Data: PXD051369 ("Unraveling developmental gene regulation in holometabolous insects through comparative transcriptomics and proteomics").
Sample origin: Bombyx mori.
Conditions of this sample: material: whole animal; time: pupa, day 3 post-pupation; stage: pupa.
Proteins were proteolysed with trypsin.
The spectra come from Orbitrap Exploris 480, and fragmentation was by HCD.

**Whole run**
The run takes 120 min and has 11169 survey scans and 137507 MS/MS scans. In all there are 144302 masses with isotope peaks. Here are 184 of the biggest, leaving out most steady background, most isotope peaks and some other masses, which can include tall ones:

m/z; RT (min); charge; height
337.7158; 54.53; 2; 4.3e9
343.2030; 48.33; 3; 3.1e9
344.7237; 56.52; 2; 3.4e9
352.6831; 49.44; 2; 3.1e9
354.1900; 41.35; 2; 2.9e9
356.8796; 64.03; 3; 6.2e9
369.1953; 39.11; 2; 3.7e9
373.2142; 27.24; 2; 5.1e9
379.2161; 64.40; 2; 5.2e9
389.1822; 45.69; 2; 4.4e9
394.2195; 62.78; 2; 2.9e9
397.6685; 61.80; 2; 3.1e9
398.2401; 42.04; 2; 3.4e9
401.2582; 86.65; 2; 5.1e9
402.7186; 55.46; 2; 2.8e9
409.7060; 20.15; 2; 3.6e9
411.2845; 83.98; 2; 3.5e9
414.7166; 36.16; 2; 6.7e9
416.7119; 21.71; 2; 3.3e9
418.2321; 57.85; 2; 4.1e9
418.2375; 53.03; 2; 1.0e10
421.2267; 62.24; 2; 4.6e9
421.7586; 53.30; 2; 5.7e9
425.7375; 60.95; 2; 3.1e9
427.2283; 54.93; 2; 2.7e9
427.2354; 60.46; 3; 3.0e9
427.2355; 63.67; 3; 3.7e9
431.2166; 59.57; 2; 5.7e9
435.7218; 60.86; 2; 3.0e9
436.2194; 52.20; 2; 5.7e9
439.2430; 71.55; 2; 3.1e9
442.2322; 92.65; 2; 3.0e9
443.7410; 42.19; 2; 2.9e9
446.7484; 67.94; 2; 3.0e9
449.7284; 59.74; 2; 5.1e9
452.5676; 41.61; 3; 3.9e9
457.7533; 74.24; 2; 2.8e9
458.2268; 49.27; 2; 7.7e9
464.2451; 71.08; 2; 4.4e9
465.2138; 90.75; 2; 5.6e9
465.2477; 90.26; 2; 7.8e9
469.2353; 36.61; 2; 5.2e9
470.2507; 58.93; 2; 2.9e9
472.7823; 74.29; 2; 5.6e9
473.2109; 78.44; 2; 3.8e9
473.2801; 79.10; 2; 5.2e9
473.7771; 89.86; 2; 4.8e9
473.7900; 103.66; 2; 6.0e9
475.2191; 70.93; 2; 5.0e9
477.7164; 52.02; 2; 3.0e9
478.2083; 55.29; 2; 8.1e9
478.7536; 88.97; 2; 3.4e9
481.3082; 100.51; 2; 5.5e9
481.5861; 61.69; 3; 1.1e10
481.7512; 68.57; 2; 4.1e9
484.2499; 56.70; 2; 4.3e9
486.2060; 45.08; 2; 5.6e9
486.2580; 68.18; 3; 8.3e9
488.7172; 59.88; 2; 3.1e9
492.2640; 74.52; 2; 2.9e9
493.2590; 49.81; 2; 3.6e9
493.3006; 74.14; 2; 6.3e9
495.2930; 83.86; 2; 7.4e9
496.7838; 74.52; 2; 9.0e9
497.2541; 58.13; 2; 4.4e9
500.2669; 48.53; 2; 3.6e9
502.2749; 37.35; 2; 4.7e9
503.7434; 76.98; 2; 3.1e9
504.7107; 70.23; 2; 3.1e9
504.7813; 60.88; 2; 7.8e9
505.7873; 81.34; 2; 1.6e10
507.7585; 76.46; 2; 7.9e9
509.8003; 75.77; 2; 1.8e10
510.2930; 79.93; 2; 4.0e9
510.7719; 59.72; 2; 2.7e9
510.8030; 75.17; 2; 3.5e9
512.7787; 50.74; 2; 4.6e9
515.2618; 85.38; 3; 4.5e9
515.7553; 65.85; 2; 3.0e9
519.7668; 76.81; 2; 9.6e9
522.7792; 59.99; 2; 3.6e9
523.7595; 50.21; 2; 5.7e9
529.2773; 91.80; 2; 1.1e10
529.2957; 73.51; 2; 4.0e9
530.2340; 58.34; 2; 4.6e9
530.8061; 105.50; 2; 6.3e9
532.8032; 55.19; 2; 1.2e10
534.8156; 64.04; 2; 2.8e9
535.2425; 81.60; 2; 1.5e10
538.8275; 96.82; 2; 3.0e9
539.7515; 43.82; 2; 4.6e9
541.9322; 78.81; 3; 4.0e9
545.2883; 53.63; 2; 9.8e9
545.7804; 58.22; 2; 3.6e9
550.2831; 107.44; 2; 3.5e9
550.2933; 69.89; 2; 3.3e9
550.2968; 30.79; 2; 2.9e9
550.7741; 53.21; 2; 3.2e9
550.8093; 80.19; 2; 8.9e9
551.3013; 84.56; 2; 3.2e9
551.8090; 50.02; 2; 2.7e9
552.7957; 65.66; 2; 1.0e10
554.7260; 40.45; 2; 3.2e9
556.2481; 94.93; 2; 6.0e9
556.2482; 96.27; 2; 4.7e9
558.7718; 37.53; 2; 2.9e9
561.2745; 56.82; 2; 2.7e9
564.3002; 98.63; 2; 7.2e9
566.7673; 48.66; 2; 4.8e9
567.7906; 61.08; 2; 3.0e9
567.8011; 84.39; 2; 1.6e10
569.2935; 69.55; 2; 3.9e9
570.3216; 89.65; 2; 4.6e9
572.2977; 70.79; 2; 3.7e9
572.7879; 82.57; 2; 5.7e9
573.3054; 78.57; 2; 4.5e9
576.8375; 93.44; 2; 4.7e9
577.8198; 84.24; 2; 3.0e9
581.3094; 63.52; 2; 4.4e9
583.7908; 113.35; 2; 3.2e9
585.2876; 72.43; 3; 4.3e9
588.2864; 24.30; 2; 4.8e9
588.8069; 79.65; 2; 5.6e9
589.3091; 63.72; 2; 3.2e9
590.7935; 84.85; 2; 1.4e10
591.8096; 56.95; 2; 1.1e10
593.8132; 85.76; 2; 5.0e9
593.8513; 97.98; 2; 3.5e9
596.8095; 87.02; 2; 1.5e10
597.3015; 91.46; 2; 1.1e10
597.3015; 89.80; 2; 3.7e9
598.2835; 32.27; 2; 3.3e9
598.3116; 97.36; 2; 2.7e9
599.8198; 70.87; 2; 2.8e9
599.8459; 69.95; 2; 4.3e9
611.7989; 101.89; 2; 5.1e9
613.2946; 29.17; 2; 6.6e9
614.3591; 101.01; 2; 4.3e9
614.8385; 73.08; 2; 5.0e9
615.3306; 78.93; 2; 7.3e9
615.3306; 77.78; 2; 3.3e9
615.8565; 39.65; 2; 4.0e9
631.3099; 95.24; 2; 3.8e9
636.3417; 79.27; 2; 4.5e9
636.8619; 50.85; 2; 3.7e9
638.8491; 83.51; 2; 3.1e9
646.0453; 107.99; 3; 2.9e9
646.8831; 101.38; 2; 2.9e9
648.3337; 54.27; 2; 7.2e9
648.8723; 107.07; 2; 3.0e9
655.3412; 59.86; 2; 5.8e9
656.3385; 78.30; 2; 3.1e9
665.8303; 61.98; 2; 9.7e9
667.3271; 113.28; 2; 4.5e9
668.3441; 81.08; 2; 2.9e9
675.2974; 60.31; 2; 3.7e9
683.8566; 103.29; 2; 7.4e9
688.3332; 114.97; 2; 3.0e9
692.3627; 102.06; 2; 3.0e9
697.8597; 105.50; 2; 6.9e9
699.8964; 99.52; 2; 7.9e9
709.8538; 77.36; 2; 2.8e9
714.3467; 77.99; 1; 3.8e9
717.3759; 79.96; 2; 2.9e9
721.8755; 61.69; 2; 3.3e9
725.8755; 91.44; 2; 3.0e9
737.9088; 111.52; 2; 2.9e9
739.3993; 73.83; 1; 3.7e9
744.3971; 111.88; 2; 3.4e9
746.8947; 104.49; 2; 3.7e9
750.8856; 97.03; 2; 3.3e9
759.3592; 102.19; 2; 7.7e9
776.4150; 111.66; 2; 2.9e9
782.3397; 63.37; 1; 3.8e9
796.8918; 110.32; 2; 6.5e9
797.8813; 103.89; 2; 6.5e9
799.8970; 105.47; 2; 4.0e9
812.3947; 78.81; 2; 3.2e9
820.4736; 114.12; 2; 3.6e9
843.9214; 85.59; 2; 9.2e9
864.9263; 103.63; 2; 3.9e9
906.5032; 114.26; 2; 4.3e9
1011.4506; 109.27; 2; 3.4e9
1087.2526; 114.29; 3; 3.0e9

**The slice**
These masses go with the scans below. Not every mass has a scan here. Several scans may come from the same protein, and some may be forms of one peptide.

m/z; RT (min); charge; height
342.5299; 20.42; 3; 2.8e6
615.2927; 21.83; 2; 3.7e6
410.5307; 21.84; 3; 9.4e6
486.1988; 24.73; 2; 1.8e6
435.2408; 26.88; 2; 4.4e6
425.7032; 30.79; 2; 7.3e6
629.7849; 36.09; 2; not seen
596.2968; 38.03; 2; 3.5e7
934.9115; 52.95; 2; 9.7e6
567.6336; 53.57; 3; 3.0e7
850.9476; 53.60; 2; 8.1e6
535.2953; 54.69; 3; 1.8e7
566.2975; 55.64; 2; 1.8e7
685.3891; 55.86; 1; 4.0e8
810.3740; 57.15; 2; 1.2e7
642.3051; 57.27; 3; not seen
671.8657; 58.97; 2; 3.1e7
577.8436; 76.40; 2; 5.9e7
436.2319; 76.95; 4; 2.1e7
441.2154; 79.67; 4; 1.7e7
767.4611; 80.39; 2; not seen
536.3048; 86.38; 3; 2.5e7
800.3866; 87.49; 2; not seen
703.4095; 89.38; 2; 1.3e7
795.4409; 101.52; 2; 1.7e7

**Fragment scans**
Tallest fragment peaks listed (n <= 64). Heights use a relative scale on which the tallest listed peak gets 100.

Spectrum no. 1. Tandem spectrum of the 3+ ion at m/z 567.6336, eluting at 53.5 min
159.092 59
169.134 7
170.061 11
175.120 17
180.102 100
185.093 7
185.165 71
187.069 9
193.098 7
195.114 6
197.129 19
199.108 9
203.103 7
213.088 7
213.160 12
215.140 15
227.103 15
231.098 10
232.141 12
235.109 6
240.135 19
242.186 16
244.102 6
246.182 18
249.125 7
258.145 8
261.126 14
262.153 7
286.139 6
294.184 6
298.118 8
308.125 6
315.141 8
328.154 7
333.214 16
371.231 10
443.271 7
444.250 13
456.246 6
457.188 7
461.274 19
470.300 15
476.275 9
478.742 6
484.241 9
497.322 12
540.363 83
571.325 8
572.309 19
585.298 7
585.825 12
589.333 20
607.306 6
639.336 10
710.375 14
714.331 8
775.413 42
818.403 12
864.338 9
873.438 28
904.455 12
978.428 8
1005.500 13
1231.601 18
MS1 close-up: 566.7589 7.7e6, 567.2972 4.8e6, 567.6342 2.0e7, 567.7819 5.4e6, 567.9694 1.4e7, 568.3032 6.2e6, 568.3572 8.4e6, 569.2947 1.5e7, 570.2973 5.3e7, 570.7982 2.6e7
Marked peaks: y_2 +VK 246.182; y_3 +S 333.214; y_4 +Q 461.274; y_5 +Q 589.333; y_6 +W 775.413; y_7 +E 904.455; y_8 +T 1005.500; y_10 +PE 1231.601; b_2 +VI 213.160; b_4 +KE 470.300; y_4-NH3 444.250; y_5-H2O 571.325; y_5-NH3 572.309; a_2 185.165; internal-PET 328.154; internal-IKE 371.231; internal-KEPE 484.241; imm(W) 159.092
Rank 1: VIKEPETEWQQSVK (0.99)
Protein: KETTIN (Bmkettin, Q8T103)

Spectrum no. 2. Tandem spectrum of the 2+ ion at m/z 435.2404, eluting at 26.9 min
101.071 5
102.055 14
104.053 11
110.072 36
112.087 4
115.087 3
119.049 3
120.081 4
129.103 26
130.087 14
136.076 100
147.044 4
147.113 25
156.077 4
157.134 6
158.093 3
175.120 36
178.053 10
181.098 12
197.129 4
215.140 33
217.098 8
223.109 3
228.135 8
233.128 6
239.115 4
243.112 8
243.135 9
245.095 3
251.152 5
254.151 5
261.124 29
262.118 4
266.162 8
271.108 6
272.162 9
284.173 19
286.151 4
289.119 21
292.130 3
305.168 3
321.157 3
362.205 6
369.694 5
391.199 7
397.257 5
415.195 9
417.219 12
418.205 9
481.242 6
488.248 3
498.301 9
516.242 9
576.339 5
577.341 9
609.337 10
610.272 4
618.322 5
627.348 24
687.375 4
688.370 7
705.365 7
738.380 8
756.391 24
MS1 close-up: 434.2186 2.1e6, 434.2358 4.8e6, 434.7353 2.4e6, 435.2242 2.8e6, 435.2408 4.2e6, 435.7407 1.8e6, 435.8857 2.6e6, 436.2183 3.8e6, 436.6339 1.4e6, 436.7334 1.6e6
Marked peaks: y_1 +K 147.113; y_2 +H 284.173; y_3 +L 397.257; y_4 +T 498.301; y_5 +E 627.348; y_6 +E 756.391; b_2 +LE 243.135; y_1-H2O 129.103; y_1-NH3 130.087; y_2-H2O 266.162; y_5-H2O 609.337; y_6-H2O 738.380; y_6-H2O++ 369.694; b_6-H2O 705.365; a_2 215.140; internal-ETLH 481.242; imm(E) 102.055; imm(H) 110.072
Rank 1: LEETLHK (0.95)
Protein: KETTIN (Bmkettin, Q8T103)

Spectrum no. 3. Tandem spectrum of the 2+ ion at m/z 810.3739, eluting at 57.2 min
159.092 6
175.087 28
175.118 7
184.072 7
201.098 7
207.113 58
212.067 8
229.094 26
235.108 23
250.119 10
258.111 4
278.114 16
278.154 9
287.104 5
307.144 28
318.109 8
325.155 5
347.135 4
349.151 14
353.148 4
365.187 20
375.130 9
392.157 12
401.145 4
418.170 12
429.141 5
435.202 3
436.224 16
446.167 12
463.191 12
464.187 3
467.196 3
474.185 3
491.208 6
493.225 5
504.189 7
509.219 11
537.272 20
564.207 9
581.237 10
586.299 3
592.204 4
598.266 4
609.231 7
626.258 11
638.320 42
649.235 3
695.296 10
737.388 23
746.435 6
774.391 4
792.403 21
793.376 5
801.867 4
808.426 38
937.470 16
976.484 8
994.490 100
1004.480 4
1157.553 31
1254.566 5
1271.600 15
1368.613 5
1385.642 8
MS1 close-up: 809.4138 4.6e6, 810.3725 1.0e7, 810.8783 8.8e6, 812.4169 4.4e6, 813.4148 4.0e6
Marked peaks: y_2 +MK 278.154; y_3 +S 365.187; y_4 +A 436.224; y_5 +T 537.272; y_6 +T 638.320; y_7 +V 737.388; y_8 +A 808.426; y_9 +E 937.470; y_10 +G 994.490; y_11 +Y 1157.553; y_12 +N 1271.600; y_13 +N 1385.642; b_2 +AY 235.108; b_3 +N 349.151; b_4 +N 463.191; b_5 +Y 626.258; y_10-H2O 976.484; y_12-NH3 1254.566; y_13-NH3 1368.613; b_4-NH3 446.167; b_5-NH3 609.231; a_2 207.113; a_4 435.202; a_5 598.266; p-NH3++ 801.867; internal-NN-CO 201.098; internal-NN 229.094; internal-YN-CO 250.119; internal-GEA 258.111; internal-YN 278.114; internal-YNN 392.157
Rank 1: AYNNYGEAVTTASMK (0.99)
Protein: KETTIN (Bmkettin, Q8T103)

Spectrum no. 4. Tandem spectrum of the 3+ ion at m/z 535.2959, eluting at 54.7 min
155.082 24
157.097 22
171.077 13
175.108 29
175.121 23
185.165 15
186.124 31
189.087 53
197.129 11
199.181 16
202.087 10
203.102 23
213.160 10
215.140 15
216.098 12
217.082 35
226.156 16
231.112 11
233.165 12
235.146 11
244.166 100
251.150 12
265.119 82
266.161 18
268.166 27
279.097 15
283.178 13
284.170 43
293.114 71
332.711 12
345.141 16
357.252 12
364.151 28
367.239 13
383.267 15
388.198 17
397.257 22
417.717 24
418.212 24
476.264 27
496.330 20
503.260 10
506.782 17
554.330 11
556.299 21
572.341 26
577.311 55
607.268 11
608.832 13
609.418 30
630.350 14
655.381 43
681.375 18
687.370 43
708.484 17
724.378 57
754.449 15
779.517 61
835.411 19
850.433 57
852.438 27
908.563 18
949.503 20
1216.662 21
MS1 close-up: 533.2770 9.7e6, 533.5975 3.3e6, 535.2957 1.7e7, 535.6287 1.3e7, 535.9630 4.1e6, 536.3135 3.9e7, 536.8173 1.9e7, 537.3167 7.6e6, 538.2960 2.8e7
Marked peaks: y_2 +PK 244.166; y_3 +L 357.252; y_5 +SQ 572.341; y_6 +D 687.370; y_7 +Y 850.433; y_8 +V 949.503; y_11 +PGI 1216.662; y_11++ 608.832; b_2 +TT 203.102; b_7 655.381; b_8 +V 754.449; y_2-H2O 226.156; y_5-H2O 554.330; a_2 175.108; internal-PGI 268.166; internal-GKP 283.178
Rank 1: TTGKPGIVYDSQLPK (0.99)
Protein: KETTIN (Bmkettin, Q8T103)

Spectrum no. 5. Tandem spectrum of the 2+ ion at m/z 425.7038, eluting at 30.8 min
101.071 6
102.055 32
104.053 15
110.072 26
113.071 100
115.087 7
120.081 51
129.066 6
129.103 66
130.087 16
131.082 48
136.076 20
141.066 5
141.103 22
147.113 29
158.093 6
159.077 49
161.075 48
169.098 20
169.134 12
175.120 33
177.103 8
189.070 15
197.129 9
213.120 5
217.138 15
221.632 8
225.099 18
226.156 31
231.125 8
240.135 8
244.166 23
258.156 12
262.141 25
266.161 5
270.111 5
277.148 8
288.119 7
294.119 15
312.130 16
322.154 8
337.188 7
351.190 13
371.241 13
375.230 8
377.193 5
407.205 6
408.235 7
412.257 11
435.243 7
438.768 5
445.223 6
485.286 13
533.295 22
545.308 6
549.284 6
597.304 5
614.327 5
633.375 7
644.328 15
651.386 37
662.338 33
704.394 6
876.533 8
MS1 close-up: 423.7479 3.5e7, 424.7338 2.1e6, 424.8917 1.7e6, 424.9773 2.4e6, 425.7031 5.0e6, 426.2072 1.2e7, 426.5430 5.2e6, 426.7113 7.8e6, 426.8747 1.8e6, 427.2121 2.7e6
Marked peaks: y_1 +K 147.113; y_2 +D 262.141; y_5 +GTI 533.295; y_6 +E 662.338; b_2 +GM 189.070; y_1-H2O 129.103; y_1-NH3 130.087; y_6-H2O 644.328; a_2 161.075; internal-EGT-H2O 270.111; internal-EGT 288.119; imm(E) 102.055; imm(M) 104.053
Rank 1: GMEGTIDK (0.99)
Protein: KETTIN (Bmkettin, Q8T103)

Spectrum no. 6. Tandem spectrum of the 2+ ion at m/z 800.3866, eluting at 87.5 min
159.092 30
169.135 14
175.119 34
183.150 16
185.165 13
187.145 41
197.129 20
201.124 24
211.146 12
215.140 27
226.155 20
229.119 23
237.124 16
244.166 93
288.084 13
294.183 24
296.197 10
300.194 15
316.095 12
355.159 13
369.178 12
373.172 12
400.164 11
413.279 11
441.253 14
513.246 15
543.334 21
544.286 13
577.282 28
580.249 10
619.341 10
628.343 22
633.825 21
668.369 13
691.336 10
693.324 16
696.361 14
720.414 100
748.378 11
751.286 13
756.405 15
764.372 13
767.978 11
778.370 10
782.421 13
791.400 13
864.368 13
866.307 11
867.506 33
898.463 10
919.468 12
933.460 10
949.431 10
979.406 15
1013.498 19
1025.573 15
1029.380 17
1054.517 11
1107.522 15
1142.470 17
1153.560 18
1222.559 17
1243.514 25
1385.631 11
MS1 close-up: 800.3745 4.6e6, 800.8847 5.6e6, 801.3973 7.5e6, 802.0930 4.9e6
Marked peaks: y_2 +PK 244.166; y_5 +FDI 619.341; y_6 +H 756.405; y_7 +Y 919.468; y_9 +GM 1107.522; y_10 +D 1222.559; y_11 +Y 1385.631; y_11++ 693.324; b_2 +LT 215.140; b_10 1243.514; y_2-H2O 226.155; b_2-H2O 197.129; a_2 187.145; internal-HFD 400.164; internal-HFDI 513.246
Rank 1: LTYDGMYHFDIPK (0.90)
Protein: KETTIN (Bmkettin, Q8T103)

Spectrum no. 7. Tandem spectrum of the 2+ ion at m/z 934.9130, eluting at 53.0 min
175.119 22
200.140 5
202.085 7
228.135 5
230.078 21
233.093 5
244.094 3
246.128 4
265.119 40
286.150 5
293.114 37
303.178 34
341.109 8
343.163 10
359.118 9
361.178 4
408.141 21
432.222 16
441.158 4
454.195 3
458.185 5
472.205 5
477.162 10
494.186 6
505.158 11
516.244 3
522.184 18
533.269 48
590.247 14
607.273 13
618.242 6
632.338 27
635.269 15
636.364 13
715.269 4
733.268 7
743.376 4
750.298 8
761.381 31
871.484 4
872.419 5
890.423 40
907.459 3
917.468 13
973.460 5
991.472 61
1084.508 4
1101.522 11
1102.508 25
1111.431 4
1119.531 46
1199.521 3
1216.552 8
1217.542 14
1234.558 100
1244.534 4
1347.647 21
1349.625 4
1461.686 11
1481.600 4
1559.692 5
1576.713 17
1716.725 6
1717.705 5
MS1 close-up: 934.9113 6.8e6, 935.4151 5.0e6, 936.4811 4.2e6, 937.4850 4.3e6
Marked peaks: y_1 +R 175.119; y_2 +Q 303.178; y_3 +E 432.222; y_4 +T 533.269; y_5 +V 632.338; y_6 +E 761.381; y_7 +E 890.423; y_8 +T 991.472; y_9 +Q 1119.531; y_10 +D 1234.558; y_11 +L 1347.647; y_12 +N 1461.686; y_13 +D 1576.713; b_2 +YE 293.114; b_3 +D 408.141; b_4 +N 522.184; b_5 +L 635.269; b_6 +D 750.298; y_2-NH3 286.150; y_4-NH3 516.244; y_6-H2O 743.376; y_7-H2O 872.419; y_8-H2O 973.460; y_9-H2O 1101.522; y_9-NH3 1102.508; y_10-H2O 1216.552; y_10-NH3 1217.542; y_13-NH3 1559.692; b_4-NH3 505.158; b_5-NH3 618.242; b_6-NH3 733.268; a_2 265.119; a_4 494.186; a_5 607.273; internal-NL-CO 200.140; internal-NL 228.135; internal-DN 230.078; internal-DQ 244.094; internal-EDN-H2O 341.109; internal-DNL 343.163; internal-EDN 359.118; internal-EDNL 472.205
Rank 1: YEDNLDQTEEVTEQR (0.99)
Protein: KETTIN (Bmkettin, Q8T103)

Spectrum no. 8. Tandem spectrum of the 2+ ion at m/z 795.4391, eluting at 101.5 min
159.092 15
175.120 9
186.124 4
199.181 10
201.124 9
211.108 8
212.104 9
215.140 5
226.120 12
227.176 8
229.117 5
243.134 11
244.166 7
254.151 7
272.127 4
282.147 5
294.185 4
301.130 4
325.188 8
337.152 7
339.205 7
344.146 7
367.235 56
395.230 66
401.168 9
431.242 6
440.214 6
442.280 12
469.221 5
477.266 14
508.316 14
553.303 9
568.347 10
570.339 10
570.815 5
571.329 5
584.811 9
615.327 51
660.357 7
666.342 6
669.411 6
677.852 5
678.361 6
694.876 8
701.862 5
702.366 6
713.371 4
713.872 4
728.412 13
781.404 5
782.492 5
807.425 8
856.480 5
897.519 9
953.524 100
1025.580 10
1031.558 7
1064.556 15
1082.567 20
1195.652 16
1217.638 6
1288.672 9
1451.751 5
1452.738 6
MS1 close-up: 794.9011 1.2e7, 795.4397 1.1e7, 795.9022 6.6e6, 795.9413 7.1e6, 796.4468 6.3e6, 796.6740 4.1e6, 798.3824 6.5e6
Marked peaks: y_2 +FK 294.185; y_3 +H 431.242; y_5 +PS 615.327; y_6 +L 728.412; y_8 +PQ 953.524; y_8++ 477.266; y_9 +E 1082.567; y_10 +L 1195.652; b_3 +(pyro)-QGI 282.147; b_4 +I 395.230; b_5 +L 508.316; y_9-H2O 1064.556; b_13-NH3++ 713.872; a_3 254.151; a_4 367.235; internal-II-CO 199.181; internal-LE-CO 215.140; internal-PQ 226.120; internal-II 227.176; internal-LE 243.134; internal-PQL 339.205; internal-PSHF 469.221
Rank 1: (pyro)-QGIILEPQLPSHFK (0.99)
Protein: KETTIN (Bmkettin, Q8T103)

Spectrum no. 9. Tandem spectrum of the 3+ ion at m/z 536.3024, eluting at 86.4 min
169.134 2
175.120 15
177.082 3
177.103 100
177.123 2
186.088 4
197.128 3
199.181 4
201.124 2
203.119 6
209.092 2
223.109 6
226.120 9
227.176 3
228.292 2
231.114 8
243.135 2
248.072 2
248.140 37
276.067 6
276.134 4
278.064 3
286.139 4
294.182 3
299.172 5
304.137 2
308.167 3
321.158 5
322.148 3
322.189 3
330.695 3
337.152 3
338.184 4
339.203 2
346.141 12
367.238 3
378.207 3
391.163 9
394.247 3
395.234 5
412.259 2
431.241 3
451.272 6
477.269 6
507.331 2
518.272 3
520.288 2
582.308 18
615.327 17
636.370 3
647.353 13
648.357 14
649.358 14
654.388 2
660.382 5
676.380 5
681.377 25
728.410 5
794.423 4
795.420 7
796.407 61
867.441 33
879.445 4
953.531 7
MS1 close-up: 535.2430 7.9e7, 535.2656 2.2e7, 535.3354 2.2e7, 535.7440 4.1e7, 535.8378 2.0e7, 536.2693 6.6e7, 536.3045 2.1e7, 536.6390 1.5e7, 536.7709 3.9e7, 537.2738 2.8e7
Against scan 8, this peptide measures about 17.02 Da heavier. The peaks in common include that scan's y_2, y_3, y_5, y_6, y_8 and y_8++. Moved by the same mass: that scan's b_3 to 299.172, b_4 to 412.259.
Marked peaks: y_2 +FK 294.182; y_3 +H 431.241; y_4 +S 518.272; y_5 +P 615.327; y_5++ 308.167; y_6 +L 728.410; y_8 +PQ 953.531; y_8++ 477.269; b_2 +QG 186.088; b_3 +I 299.172; b_4 +I 412.259; b_6 +LE 654.388; b_4-H2O 394.247; b_4-NH3 395.234; b_5-H2O 507.331; b_6-H2O 636.370; b_12-H2O++ 648.357
Rank 1: QGIILEPQLPSHFK (0.99)
Protein: KETTIN (Bmkettin, Q8T103)

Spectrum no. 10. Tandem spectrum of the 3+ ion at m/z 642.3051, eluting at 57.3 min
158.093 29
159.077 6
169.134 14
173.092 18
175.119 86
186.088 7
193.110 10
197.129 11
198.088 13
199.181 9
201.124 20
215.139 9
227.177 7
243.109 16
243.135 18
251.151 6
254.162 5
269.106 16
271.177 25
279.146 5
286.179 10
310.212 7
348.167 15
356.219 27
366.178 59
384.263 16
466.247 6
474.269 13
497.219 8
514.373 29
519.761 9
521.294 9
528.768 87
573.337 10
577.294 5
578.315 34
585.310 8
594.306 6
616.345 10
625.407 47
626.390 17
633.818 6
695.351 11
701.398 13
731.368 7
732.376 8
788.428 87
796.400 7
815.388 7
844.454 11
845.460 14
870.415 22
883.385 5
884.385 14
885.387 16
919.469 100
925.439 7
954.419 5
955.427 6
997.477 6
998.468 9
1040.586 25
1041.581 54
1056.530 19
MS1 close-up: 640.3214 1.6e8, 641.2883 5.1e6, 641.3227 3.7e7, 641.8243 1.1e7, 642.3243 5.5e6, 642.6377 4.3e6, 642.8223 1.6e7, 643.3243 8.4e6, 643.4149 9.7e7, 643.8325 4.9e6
Marked peaks: y_1 +R 175.119; y_3 +YQ 466.247; y_4 +Q 594.306; y_5 +T 695.351; y_6 +T 796.400; y_7 +E 925.439; y_13++ 870.415; b_2 +NA 186.088; a_2 158.093
Rank 1: NAPRPWYDETTQYQR (0.90)
Protein: KETTIN (Bmkettin, Q8T103)

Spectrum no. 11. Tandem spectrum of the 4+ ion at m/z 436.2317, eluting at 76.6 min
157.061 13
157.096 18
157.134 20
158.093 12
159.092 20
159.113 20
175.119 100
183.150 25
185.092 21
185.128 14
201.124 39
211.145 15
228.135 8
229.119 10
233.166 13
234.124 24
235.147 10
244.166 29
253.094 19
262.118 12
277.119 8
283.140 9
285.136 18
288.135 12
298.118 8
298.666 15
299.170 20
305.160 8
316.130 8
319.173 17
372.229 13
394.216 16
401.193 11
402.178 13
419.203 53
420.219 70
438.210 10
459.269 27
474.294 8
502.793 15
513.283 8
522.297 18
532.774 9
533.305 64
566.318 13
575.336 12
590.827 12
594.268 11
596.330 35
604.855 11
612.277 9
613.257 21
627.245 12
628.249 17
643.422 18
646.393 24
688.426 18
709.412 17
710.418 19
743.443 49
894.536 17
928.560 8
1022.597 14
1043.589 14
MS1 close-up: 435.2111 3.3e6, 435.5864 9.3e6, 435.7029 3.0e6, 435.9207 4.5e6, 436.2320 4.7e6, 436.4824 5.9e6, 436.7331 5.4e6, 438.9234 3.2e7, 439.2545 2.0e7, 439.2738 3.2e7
Marked peaks: y_1 +R 175.119; y_3 +GS 319.173; y_4 +T 420.219; y_5 +L 533.305; y_6 +L 646.393; y_7 +P 743.443; y_7++ 372.229; y_9 +GK 928.560; y_10 +N(deam) 1043.589; y_10++ 522.297; y_11++ +H 590.827; y_11+++ 394.216; b_2 +VE 229.119; y_1-NH3 158.093; a_2 201.124; internal-HN(deam)GK 438.210; imm(W) 159.092
Rank 1: VEWFHN(deam)GKPLLTGSR (0.99)
Protein: KETTIN (Bmkettin, Q8T103)

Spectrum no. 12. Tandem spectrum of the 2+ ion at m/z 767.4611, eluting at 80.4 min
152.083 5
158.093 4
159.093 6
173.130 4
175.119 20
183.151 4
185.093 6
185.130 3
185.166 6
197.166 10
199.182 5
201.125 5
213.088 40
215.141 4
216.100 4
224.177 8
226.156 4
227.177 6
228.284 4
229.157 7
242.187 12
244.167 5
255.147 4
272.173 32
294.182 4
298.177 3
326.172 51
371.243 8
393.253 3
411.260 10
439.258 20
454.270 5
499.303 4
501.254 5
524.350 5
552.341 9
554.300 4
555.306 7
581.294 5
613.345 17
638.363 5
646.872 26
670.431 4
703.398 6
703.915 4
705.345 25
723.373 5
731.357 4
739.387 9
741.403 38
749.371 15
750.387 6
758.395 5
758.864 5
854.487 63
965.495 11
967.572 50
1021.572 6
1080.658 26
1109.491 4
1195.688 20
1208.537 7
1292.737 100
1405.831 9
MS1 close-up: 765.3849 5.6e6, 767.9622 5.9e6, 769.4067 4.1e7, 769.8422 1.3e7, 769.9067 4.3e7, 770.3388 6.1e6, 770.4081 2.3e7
Marked peaks: y_1 +R 175.119; y_2 +P 272.173; y_3 +V 371.243; y_4 +Q 499.303; y_5 +N 613.345; y_6 +Q 741.403; y_7 +L 854.487; y_8 +I 967.572; y_9 +I 1080.658; y_10 +D 1195.688; y_11 +P 1292.737; y_11++ 646.872; y_12 +L 1405.831; b_2 +KL 242.187; b_4 +PD 454.270; y_1-NH3 158.093; y_2-NH3 255.147; y_11-NH3++ 638.363; b_2-H2O 224.177; internal-PD-CO 185.093; internal-II-CO 199.182; internal-PD 213.088; internal-II 227.177; internal-LPD 326.172; internal-LPDI 439.258; internal-PDIIL 552.341
Rank 1: KLPDIILQNQVPR (0.99)
Protein: KETTIN (Bmkettin, Q8T103)

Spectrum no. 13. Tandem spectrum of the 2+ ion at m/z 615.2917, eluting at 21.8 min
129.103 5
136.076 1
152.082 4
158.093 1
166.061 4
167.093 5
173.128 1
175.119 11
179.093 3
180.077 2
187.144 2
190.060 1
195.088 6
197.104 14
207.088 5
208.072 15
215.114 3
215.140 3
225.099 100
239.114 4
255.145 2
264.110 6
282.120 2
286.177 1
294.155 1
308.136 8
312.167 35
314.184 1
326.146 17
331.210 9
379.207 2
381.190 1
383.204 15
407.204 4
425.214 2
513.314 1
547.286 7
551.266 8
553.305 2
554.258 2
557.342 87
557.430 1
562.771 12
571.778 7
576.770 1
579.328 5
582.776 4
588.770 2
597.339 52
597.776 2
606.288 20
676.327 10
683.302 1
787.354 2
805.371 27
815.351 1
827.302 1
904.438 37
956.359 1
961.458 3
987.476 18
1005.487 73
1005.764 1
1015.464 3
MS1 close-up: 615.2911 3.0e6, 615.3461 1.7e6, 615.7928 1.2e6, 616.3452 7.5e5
Marked peaks: y_1 +R 175.119; y_3 +GV 331.210; y_5 +SE 547.286; y_6 +E 676.327; y_7 +E 805.371; y_8 +V 904.438; y_9 +T 1005.487; y_10++ +H 571.778; b_2 +SH 225.099; b_3 +T 326.146; b_4 +V 425.214; b_5 +E 554.258; b_6 +E 683.302; y_1-NH3 158.093; y_3-NH3 314.184; y_7-H2O 787.354; y_9-H2O 987.476; y_10-H2O++ 562.771; b_2-H2O 207.088; b_3-H2O 308.136; b_4-H2O 407.204; a_2 197.104; p-H2O++ 606.288; internal-HT 239.114
Rank 1: SHTVEESEGVR (0.99)
Protein: KETTIN (Bmkettin, Q8T103)

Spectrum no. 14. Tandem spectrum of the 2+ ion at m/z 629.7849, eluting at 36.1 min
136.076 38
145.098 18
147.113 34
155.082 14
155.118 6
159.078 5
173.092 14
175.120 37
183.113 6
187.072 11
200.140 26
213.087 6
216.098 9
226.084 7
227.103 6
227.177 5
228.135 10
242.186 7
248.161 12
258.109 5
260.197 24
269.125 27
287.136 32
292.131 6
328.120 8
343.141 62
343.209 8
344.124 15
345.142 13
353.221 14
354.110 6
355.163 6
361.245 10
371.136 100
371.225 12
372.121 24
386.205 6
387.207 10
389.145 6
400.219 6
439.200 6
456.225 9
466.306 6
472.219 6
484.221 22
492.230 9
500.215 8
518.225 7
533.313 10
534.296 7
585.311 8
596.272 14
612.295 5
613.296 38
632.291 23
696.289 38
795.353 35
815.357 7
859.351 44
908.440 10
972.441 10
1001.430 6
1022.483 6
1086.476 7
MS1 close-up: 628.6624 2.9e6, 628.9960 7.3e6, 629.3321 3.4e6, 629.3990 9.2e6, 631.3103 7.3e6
Marked peaks: y_1 +K 147.113; y_2 +T 248.161; y_4 +DE 492.230; y_6 +GM(ox) 696.289; y_7 +Y 859.351; y_8 +L 972.441; y_9 +N 1086.476; b_2 +AT 173.092; b_3 +N 287.136; b_4 +L 400.219; y_6-CH4SO 632.291; y_7-CH4SO 795.353; y_8-CH4SO 908.440; y_9-CH4SO 1022.483; b_2-H2O 155.082; b_3-H2O 269.125; a_2 145.098; imm(Y) 136.076
Rank 1: ATNLYGM(ox)DETK (0.99)
Protein: KETTIN (Bmkettin, Q8T103)

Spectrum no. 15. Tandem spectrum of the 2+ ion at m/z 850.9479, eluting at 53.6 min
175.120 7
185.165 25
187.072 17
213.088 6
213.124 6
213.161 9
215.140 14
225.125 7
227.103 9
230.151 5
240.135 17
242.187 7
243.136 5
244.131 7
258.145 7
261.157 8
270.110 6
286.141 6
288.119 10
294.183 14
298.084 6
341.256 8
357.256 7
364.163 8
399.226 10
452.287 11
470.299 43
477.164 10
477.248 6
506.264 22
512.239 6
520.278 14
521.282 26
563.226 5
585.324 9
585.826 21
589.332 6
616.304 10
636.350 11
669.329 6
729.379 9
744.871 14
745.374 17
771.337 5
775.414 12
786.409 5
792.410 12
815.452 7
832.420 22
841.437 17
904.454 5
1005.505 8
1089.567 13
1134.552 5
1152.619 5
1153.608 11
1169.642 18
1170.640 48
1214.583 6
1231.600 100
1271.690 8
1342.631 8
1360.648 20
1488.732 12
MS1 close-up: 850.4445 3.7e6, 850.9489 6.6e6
The same neutral mass as scan 1, in a different charge state and at about the same time. Recurring here: scan 1's b_2, b_4, y_5, y_6, y_7, y_8 and y_10.
Marked peaks: y_5 589.332; y_6 +W 775.414; y_7 +E 904.454; y_8 +T 1005.505; y_9 +E 1134.552; y_10 +P 1231.600; y_10++ 616.304; y_11 +E 1360.648; y_12 +K 1488.732; y_12++ 744.871; b_2 +VI 213.161; b_3 +K 341.256; b_4 +E 470.299; b_7++ +PET 399.226; y_10-NH3 1214.583; y_11-H2O 1342.631; y_13-H2O++ 792.410; b_4-H2O 452.287; a_2 185.165; internal-PETEWQ 771.337; y_12++ 13C 745.374
Rank 1: VIKEPETEWQQSVK (0.99)
Protein: KETTIN (Bmkettin, Q8T103)

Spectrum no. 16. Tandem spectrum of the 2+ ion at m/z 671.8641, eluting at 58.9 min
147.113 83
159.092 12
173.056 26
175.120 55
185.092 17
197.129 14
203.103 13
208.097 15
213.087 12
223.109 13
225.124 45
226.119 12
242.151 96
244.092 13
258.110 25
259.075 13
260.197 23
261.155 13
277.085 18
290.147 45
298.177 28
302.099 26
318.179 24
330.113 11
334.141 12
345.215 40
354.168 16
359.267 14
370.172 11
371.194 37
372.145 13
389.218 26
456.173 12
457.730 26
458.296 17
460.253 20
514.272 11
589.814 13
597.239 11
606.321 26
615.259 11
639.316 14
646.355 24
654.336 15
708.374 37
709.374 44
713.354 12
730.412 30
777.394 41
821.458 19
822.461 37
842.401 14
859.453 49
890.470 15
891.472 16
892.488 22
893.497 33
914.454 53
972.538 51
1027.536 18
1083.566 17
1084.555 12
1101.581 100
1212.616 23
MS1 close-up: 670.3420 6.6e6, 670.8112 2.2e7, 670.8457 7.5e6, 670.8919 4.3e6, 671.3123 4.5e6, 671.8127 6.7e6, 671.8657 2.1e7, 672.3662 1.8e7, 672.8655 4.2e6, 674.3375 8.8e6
Marked peaks: y_1 +K 147.113; y_2 +I 260.197; y_3 +V 359.267; y_6 +NEQ 730.412; y_7 +E 859.453; y_8 +L 972.538; y_9 +E 1101.581; b_2 +LQ 242.151; b_3 +E 371.194; y_9-H2O 1083.566; y_9-NH3 1084.555; y_10-NH3 1212.616; y_10-H2O++ 606.321; b_2-NH3 225.124; b_3-NH3 354.168
Rank 1: LQELENEQVIK (0.99)
Protein: KETTIN (Bmkettin, Q8T103)

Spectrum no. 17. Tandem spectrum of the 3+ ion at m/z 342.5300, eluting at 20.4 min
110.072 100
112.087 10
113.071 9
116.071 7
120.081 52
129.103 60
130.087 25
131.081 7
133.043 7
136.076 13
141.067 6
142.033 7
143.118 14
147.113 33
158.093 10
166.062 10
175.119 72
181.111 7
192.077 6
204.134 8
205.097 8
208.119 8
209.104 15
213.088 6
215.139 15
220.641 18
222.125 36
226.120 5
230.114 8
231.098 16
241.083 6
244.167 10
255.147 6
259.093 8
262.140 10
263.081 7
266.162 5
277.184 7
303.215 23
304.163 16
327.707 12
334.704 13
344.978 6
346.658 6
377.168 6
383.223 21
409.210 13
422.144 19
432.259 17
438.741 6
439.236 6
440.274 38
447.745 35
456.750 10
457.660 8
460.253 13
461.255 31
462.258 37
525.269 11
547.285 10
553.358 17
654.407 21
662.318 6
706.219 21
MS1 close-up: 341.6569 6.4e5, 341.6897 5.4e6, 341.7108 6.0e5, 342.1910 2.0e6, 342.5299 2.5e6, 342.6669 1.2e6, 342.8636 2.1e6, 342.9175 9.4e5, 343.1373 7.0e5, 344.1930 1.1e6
Against scan 2, this peptide measures about 156.10 Da heavier. Shifted by that mass: scan 2's y_1 to 303.215 (y_2 here), y_2 to 440.274 (y_3 here), y_3 to 553.358 (y_4 here), y_4 to 654.407 (y_5 here).
Marked peaks: y_1 +R 175.119; y_2 +K 303.215; y_3 +H 440.274; y_3++ 220.641; y_4 +L 553.358; y_4++ 277.184; y_5 +T 654.407; y_5++ 327.707; y_7++ +EE 456.750; y_1-NH3 158.093; y_6-H2O++ 383.223; y_7-H2O++ 447.745; a_2 215.139; imm(H) 110.072; imm(R-NH3) 112.087
Rank 1: LEETLHKR (0.99)
Protein: KETTIN (Bmkettin, Q8T103)

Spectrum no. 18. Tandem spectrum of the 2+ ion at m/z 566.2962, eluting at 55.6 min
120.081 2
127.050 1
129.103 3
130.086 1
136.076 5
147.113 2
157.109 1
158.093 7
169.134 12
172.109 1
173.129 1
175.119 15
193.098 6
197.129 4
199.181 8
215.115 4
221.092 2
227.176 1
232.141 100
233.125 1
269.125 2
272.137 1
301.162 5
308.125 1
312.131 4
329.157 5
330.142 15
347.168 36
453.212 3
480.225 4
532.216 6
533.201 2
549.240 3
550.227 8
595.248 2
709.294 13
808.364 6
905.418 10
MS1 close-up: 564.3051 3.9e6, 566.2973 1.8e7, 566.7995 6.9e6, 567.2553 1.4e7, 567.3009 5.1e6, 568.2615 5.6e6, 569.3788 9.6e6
Marked peaks: y_1 +R 175.119; y_4 +SSM 480.225; y_5 +D 595.248; y_6 +N 709.294; y_7 +V 808.364; y_8 +P 905.418; y_8++ 453.212; b_2 +LI 227.176; y_1-H2O 157.109; y_1-NH3 158.093; a_2 199.181
Rank 1: LIPVNDSSMR (0.99)
Protein: KETTIN (Bmkettin, Q8T103)

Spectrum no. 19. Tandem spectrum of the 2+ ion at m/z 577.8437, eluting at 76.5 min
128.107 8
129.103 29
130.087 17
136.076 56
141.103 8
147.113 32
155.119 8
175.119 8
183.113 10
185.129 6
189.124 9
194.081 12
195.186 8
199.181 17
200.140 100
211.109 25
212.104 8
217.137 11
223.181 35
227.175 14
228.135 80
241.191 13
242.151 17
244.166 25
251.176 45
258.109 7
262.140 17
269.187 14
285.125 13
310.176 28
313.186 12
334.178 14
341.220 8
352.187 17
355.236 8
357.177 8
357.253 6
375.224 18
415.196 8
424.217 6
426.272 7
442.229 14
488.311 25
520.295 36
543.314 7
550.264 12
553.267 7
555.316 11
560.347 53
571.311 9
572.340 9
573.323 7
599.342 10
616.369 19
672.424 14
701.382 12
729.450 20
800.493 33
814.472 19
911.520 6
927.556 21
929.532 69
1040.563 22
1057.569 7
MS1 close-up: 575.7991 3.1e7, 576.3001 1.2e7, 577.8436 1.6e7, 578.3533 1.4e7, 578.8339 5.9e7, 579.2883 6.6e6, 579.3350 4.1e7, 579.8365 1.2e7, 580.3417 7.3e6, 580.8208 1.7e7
Marked peaks: y_1 +K 147.113; y_2 +P 244.166; y_3 +L 357.253; y_5 +SQ 572.340; y_6 +E 701.382; y_7 +L 814.472; y_8 +I 927.556; b_2 +NI 228.135; b_3 +I 341.220; b_8 911.520; y_1-H2O 129.103; y_1-NH3 130.087; y_5-NH3 555.316; b_2-NH3 211.109; a_2 200.140
Rank 1: NIILESQLPK (0.99)
Protein: KETTIN (Bmkettin, Q8T103)
Looks chimeric with: VQEALQLLDK (2+, m/z 578.83): y_2 262.140; b_3 357.177; y_3 375.224; y_4 488.311; y_5 616.369; y_6 729.450; y_7 800.493; y_8 929.532

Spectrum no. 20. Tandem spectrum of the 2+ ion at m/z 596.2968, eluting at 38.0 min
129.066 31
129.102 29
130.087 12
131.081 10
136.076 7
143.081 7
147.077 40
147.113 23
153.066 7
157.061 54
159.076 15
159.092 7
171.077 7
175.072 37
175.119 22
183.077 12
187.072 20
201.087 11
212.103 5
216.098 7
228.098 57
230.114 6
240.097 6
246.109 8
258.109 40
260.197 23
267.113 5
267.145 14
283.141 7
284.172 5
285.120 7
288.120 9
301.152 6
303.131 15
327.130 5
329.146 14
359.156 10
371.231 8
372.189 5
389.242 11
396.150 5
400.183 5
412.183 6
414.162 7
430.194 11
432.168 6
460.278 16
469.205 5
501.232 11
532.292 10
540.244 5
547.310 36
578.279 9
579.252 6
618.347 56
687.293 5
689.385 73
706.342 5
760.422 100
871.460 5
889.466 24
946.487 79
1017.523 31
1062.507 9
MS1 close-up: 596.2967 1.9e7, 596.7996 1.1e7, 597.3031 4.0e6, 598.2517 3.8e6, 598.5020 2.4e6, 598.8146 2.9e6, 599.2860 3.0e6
Marked peaks: y_1 +K 147.113; y_2 +L 260.197; y_3 +E 389.242; y_4 +A 460.278; y_5 +S 547.310; y_6 +A 618.347; y_7 +A 689.385; y_8 +A 760.422; y_9 +E 889.466; y_10 +G 946.487; y_11 +A 1017.523; b_2 +SS 175.072; b_3 +A 246.109; b_4 +G 303.131; y_1-H2O 129.102; y_1-NH3 130.087; y_3-H2O 371.231; y_9-H2O 871.460; b_2-H2O 157.061; b_3-H2O 228.098; b_4-H2O 285.120; b_5-H2O 414.162; a_2 147.077; internal-AG 129.066; internal-SA-CO 131.081; internal-AA 143.081; internal-SA 159.076; internal-EA-H2O 183.077; internal-GE 187.072; internal-EA 201.087; internal-AAS-H2O 212.103; internal-SAG 216.098; internal-AAS 230.114; internal-AGE-H2O 240.097; internal-AGE 258.109; internal-SAE 288.120; internal-AAAS 301.152; internal-AGEA 329.146; internal-ASAE 359.156
Rank 1: SSAGEAAASAELK (0.99)
Protein: KETTIN (Bmkettin, Q8T103)

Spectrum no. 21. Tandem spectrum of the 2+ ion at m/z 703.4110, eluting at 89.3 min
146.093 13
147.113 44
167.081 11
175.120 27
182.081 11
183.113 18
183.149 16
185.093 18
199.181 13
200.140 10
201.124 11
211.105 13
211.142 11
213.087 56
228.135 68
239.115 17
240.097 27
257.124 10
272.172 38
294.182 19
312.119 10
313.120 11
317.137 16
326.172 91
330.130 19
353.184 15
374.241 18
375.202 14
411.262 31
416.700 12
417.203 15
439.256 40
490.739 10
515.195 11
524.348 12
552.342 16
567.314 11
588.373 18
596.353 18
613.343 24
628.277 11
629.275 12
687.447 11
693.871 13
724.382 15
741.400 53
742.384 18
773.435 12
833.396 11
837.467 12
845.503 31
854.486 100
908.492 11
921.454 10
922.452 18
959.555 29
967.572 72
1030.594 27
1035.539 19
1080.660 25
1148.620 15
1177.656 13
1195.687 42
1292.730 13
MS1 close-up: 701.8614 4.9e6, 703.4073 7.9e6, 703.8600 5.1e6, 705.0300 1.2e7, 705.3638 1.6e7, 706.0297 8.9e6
Relative to scan 12, this peptide measures about 128.10 Da lighter. Shared peaks include scan 12's y_2, y_5, y_6, y_7, y_8, y_9, y_10 and y_11. Shifted by that mass: that scan's b_4 to 326.172 (b_3 here).
Marked peaks: y_1 +R 175.120; y_2 +P 272.172; y_5 +NQV 613.343; y_6 +Q 741.400; y_7 +L 854.486; y_8 +I 967.572; y_9 +I 1080.660; y_10 +D 1195.687; y_11 +P 1292.730; b_2 +LP 211.142; b_3 +D 326.172; b_4 +I 439.256; b_5 +I 552.342; y_6-NH3 724.382; y_7-NH3 837.467; a_2 183.149; a_4 411.262; a_5 524.348; internal-PD-CO 185.093; internal-PD 213.087
Rank 1: LPDIILQNQVPR (0.99)
Protein: KETTIN (Bmkettin, Q8T103)
Looks chimeric with: LNFANGTVTLGGIK (2+, m/z 702.90): y_1 147.113; b_2 228.135; y_4 374.241; b_3 375.202; y_6 588.373; y_7 687.447; y_10 959.555; y_11 1030.594; y_12 1177.656

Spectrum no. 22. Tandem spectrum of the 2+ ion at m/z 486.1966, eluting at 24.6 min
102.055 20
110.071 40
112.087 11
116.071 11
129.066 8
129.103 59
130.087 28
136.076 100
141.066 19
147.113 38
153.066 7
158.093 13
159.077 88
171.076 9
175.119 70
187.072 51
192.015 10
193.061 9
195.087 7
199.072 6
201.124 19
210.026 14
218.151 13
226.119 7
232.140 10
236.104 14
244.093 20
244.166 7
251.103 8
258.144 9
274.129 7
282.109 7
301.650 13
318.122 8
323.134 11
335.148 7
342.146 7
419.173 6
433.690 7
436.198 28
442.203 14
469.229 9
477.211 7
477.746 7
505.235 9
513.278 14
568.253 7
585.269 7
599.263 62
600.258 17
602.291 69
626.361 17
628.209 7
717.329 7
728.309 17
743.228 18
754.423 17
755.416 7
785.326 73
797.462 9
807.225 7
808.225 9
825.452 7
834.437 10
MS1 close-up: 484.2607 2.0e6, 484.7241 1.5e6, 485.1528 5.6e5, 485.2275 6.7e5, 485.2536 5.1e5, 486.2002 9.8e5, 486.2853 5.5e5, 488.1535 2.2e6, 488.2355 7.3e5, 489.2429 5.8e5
Marked peaks: y_1 +R 175.119; y_2 +C(cam) 335.148; y_3 +T 436.198; y_4 +Y 599.263; y_5 +E 728.309; y_6 +G 785.326; b_2 +DA 187.072; b_3 +G 244.093; y_1-NH3 158.093; y_2-NH3 318.122; y_3-NH3 419.173; a_2 159.077; internal-AG 129.066; imm(E) 102.055; imm(R-NH3) 112.087; imm(Y) 136.076
Rank 1: DAGEYTC(cam)R (0.99)
Protein: KETTIN (Bmkettin, Q8T103)

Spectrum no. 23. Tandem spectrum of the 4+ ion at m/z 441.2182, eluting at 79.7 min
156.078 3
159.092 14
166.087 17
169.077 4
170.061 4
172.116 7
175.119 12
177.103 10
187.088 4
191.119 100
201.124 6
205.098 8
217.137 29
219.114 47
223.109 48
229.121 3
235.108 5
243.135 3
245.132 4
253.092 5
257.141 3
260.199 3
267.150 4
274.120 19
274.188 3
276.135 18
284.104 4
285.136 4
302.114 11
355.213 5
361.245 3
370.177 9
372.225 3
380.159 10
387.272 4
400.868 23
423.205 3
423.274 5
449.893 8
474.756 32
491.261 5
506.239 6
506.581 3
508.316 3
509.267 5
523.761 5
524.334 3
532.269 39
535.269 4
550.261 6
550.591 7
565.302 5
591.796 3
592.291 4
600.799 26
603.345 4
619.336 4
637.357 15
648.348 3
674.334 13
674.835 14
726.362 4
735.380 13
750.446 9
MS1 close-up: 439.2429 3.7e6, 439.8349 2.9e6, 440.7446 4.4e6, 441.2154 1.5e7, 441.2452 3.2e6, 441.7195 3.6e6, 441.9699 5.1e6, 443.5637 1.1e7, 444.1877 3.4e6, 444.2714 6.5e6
Marked peaks: y_1 +R 175.119; y_5 491.261; y_7 +PF 735.380; y_9++ +GR 474.756; y_10++ +N(deam) 532.269; y_11++ +H 600.799; y_11+++ 400.868; y_12++ +F 674.334; y_12+++ 449.893; y_14+++ +DW 550.261; b_2 +ID 229.121; y_10-NH3++ 523.761; y_11-H2O++ 591.796; y_11-NH3++ 592.291; a_2 201.124; imm(W) 159.092; y_14+++ 13C 550.591; y_12++ 13C 674.835
Rank 1: IDWFHN(deam)GRPFATGSR (0.99)
Protein: KETTIN (Bmkettin, Q8T103)

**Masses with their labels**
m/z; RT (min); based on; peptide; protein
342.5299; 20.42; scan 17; LEETLHKR; Bmkettin
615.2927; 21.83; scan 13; SHTVEESEGVR; Bmkettin
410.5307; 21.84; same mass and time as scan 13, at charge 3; SHTVEESEGVR; Bmkettin
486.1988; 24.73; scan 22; DAGEYTC(cam)R; Bmkettin
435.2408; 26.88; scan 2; LEETLHK; Bmkettin
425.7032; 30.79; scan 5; GMEGTIDK; Bmkettin
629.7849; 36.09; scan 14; ATNLYGM(ox)DETK; Bmkettin
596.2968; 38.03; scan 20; SSAGEAAASAELK; Bmkettin
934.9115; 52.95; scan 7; YEDNLDQTEEVTEQR; Bmkettin
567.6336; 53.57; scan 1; VIKEPETEWQQSVK; Bmkettin
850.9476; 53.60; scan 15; VIKEPETEWQQSVK; Bmkettin
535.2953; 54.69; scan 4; TTGKPGIVYDSQLPK; Bmkettin
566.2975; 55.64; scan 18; LIPVNDSSMR; Bmkettin
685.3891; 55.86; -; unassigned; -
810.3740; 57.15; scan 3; AYNNYGEAVTTASMK; Bmkettin
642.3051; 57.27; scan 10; NAPRPWYDETTQYQR; Bmkettin
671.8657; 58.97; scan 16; LQELENEQVIK; Bmkettin
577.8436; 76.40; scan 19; NIILESQLPK; Bmkettin
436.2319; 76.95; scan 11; VEWFHN(deam)GKPLLTGSR; Bmkettin
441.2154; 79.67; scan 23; IDWFHN(deam)GRPFATGSR; Bmkettin
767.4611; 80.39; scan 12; KLPDIILQNQVPR; Bmkettin
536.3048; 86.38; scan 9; QGIILEPQLPSHFK; Bmkettin
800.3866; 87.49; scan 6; LTYDGMYHFDIPK; Bmkettin
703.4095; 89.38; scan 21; LPDIILQNQVPR; Bmkettin
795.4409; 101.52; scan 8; (pyro)-QGIILEPQLPSHFK; Bmkettin

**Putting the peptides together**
- Scans 1, 2, 3, 4, 5, 6, 7, 8, 9, 10, 11, 12, 13, 14, 15, 16, 17, 18, 19, 20, 21, 22 and 23: 21 peptides of KETTIN (Bmkettin, Q8T103). These scans cover residues 3499-3513, 3519-3536, 3583-3607, 3655-3668, 3677-3684, 3731-3745, 3766-3773, 3840-3850, 3925-3937, 4052-4062, 4067-4081, 4161-4173, 4188-4200, 4214-4228, 4259-4272, 4283-4293 and 4324-4338 of its 4816 residues.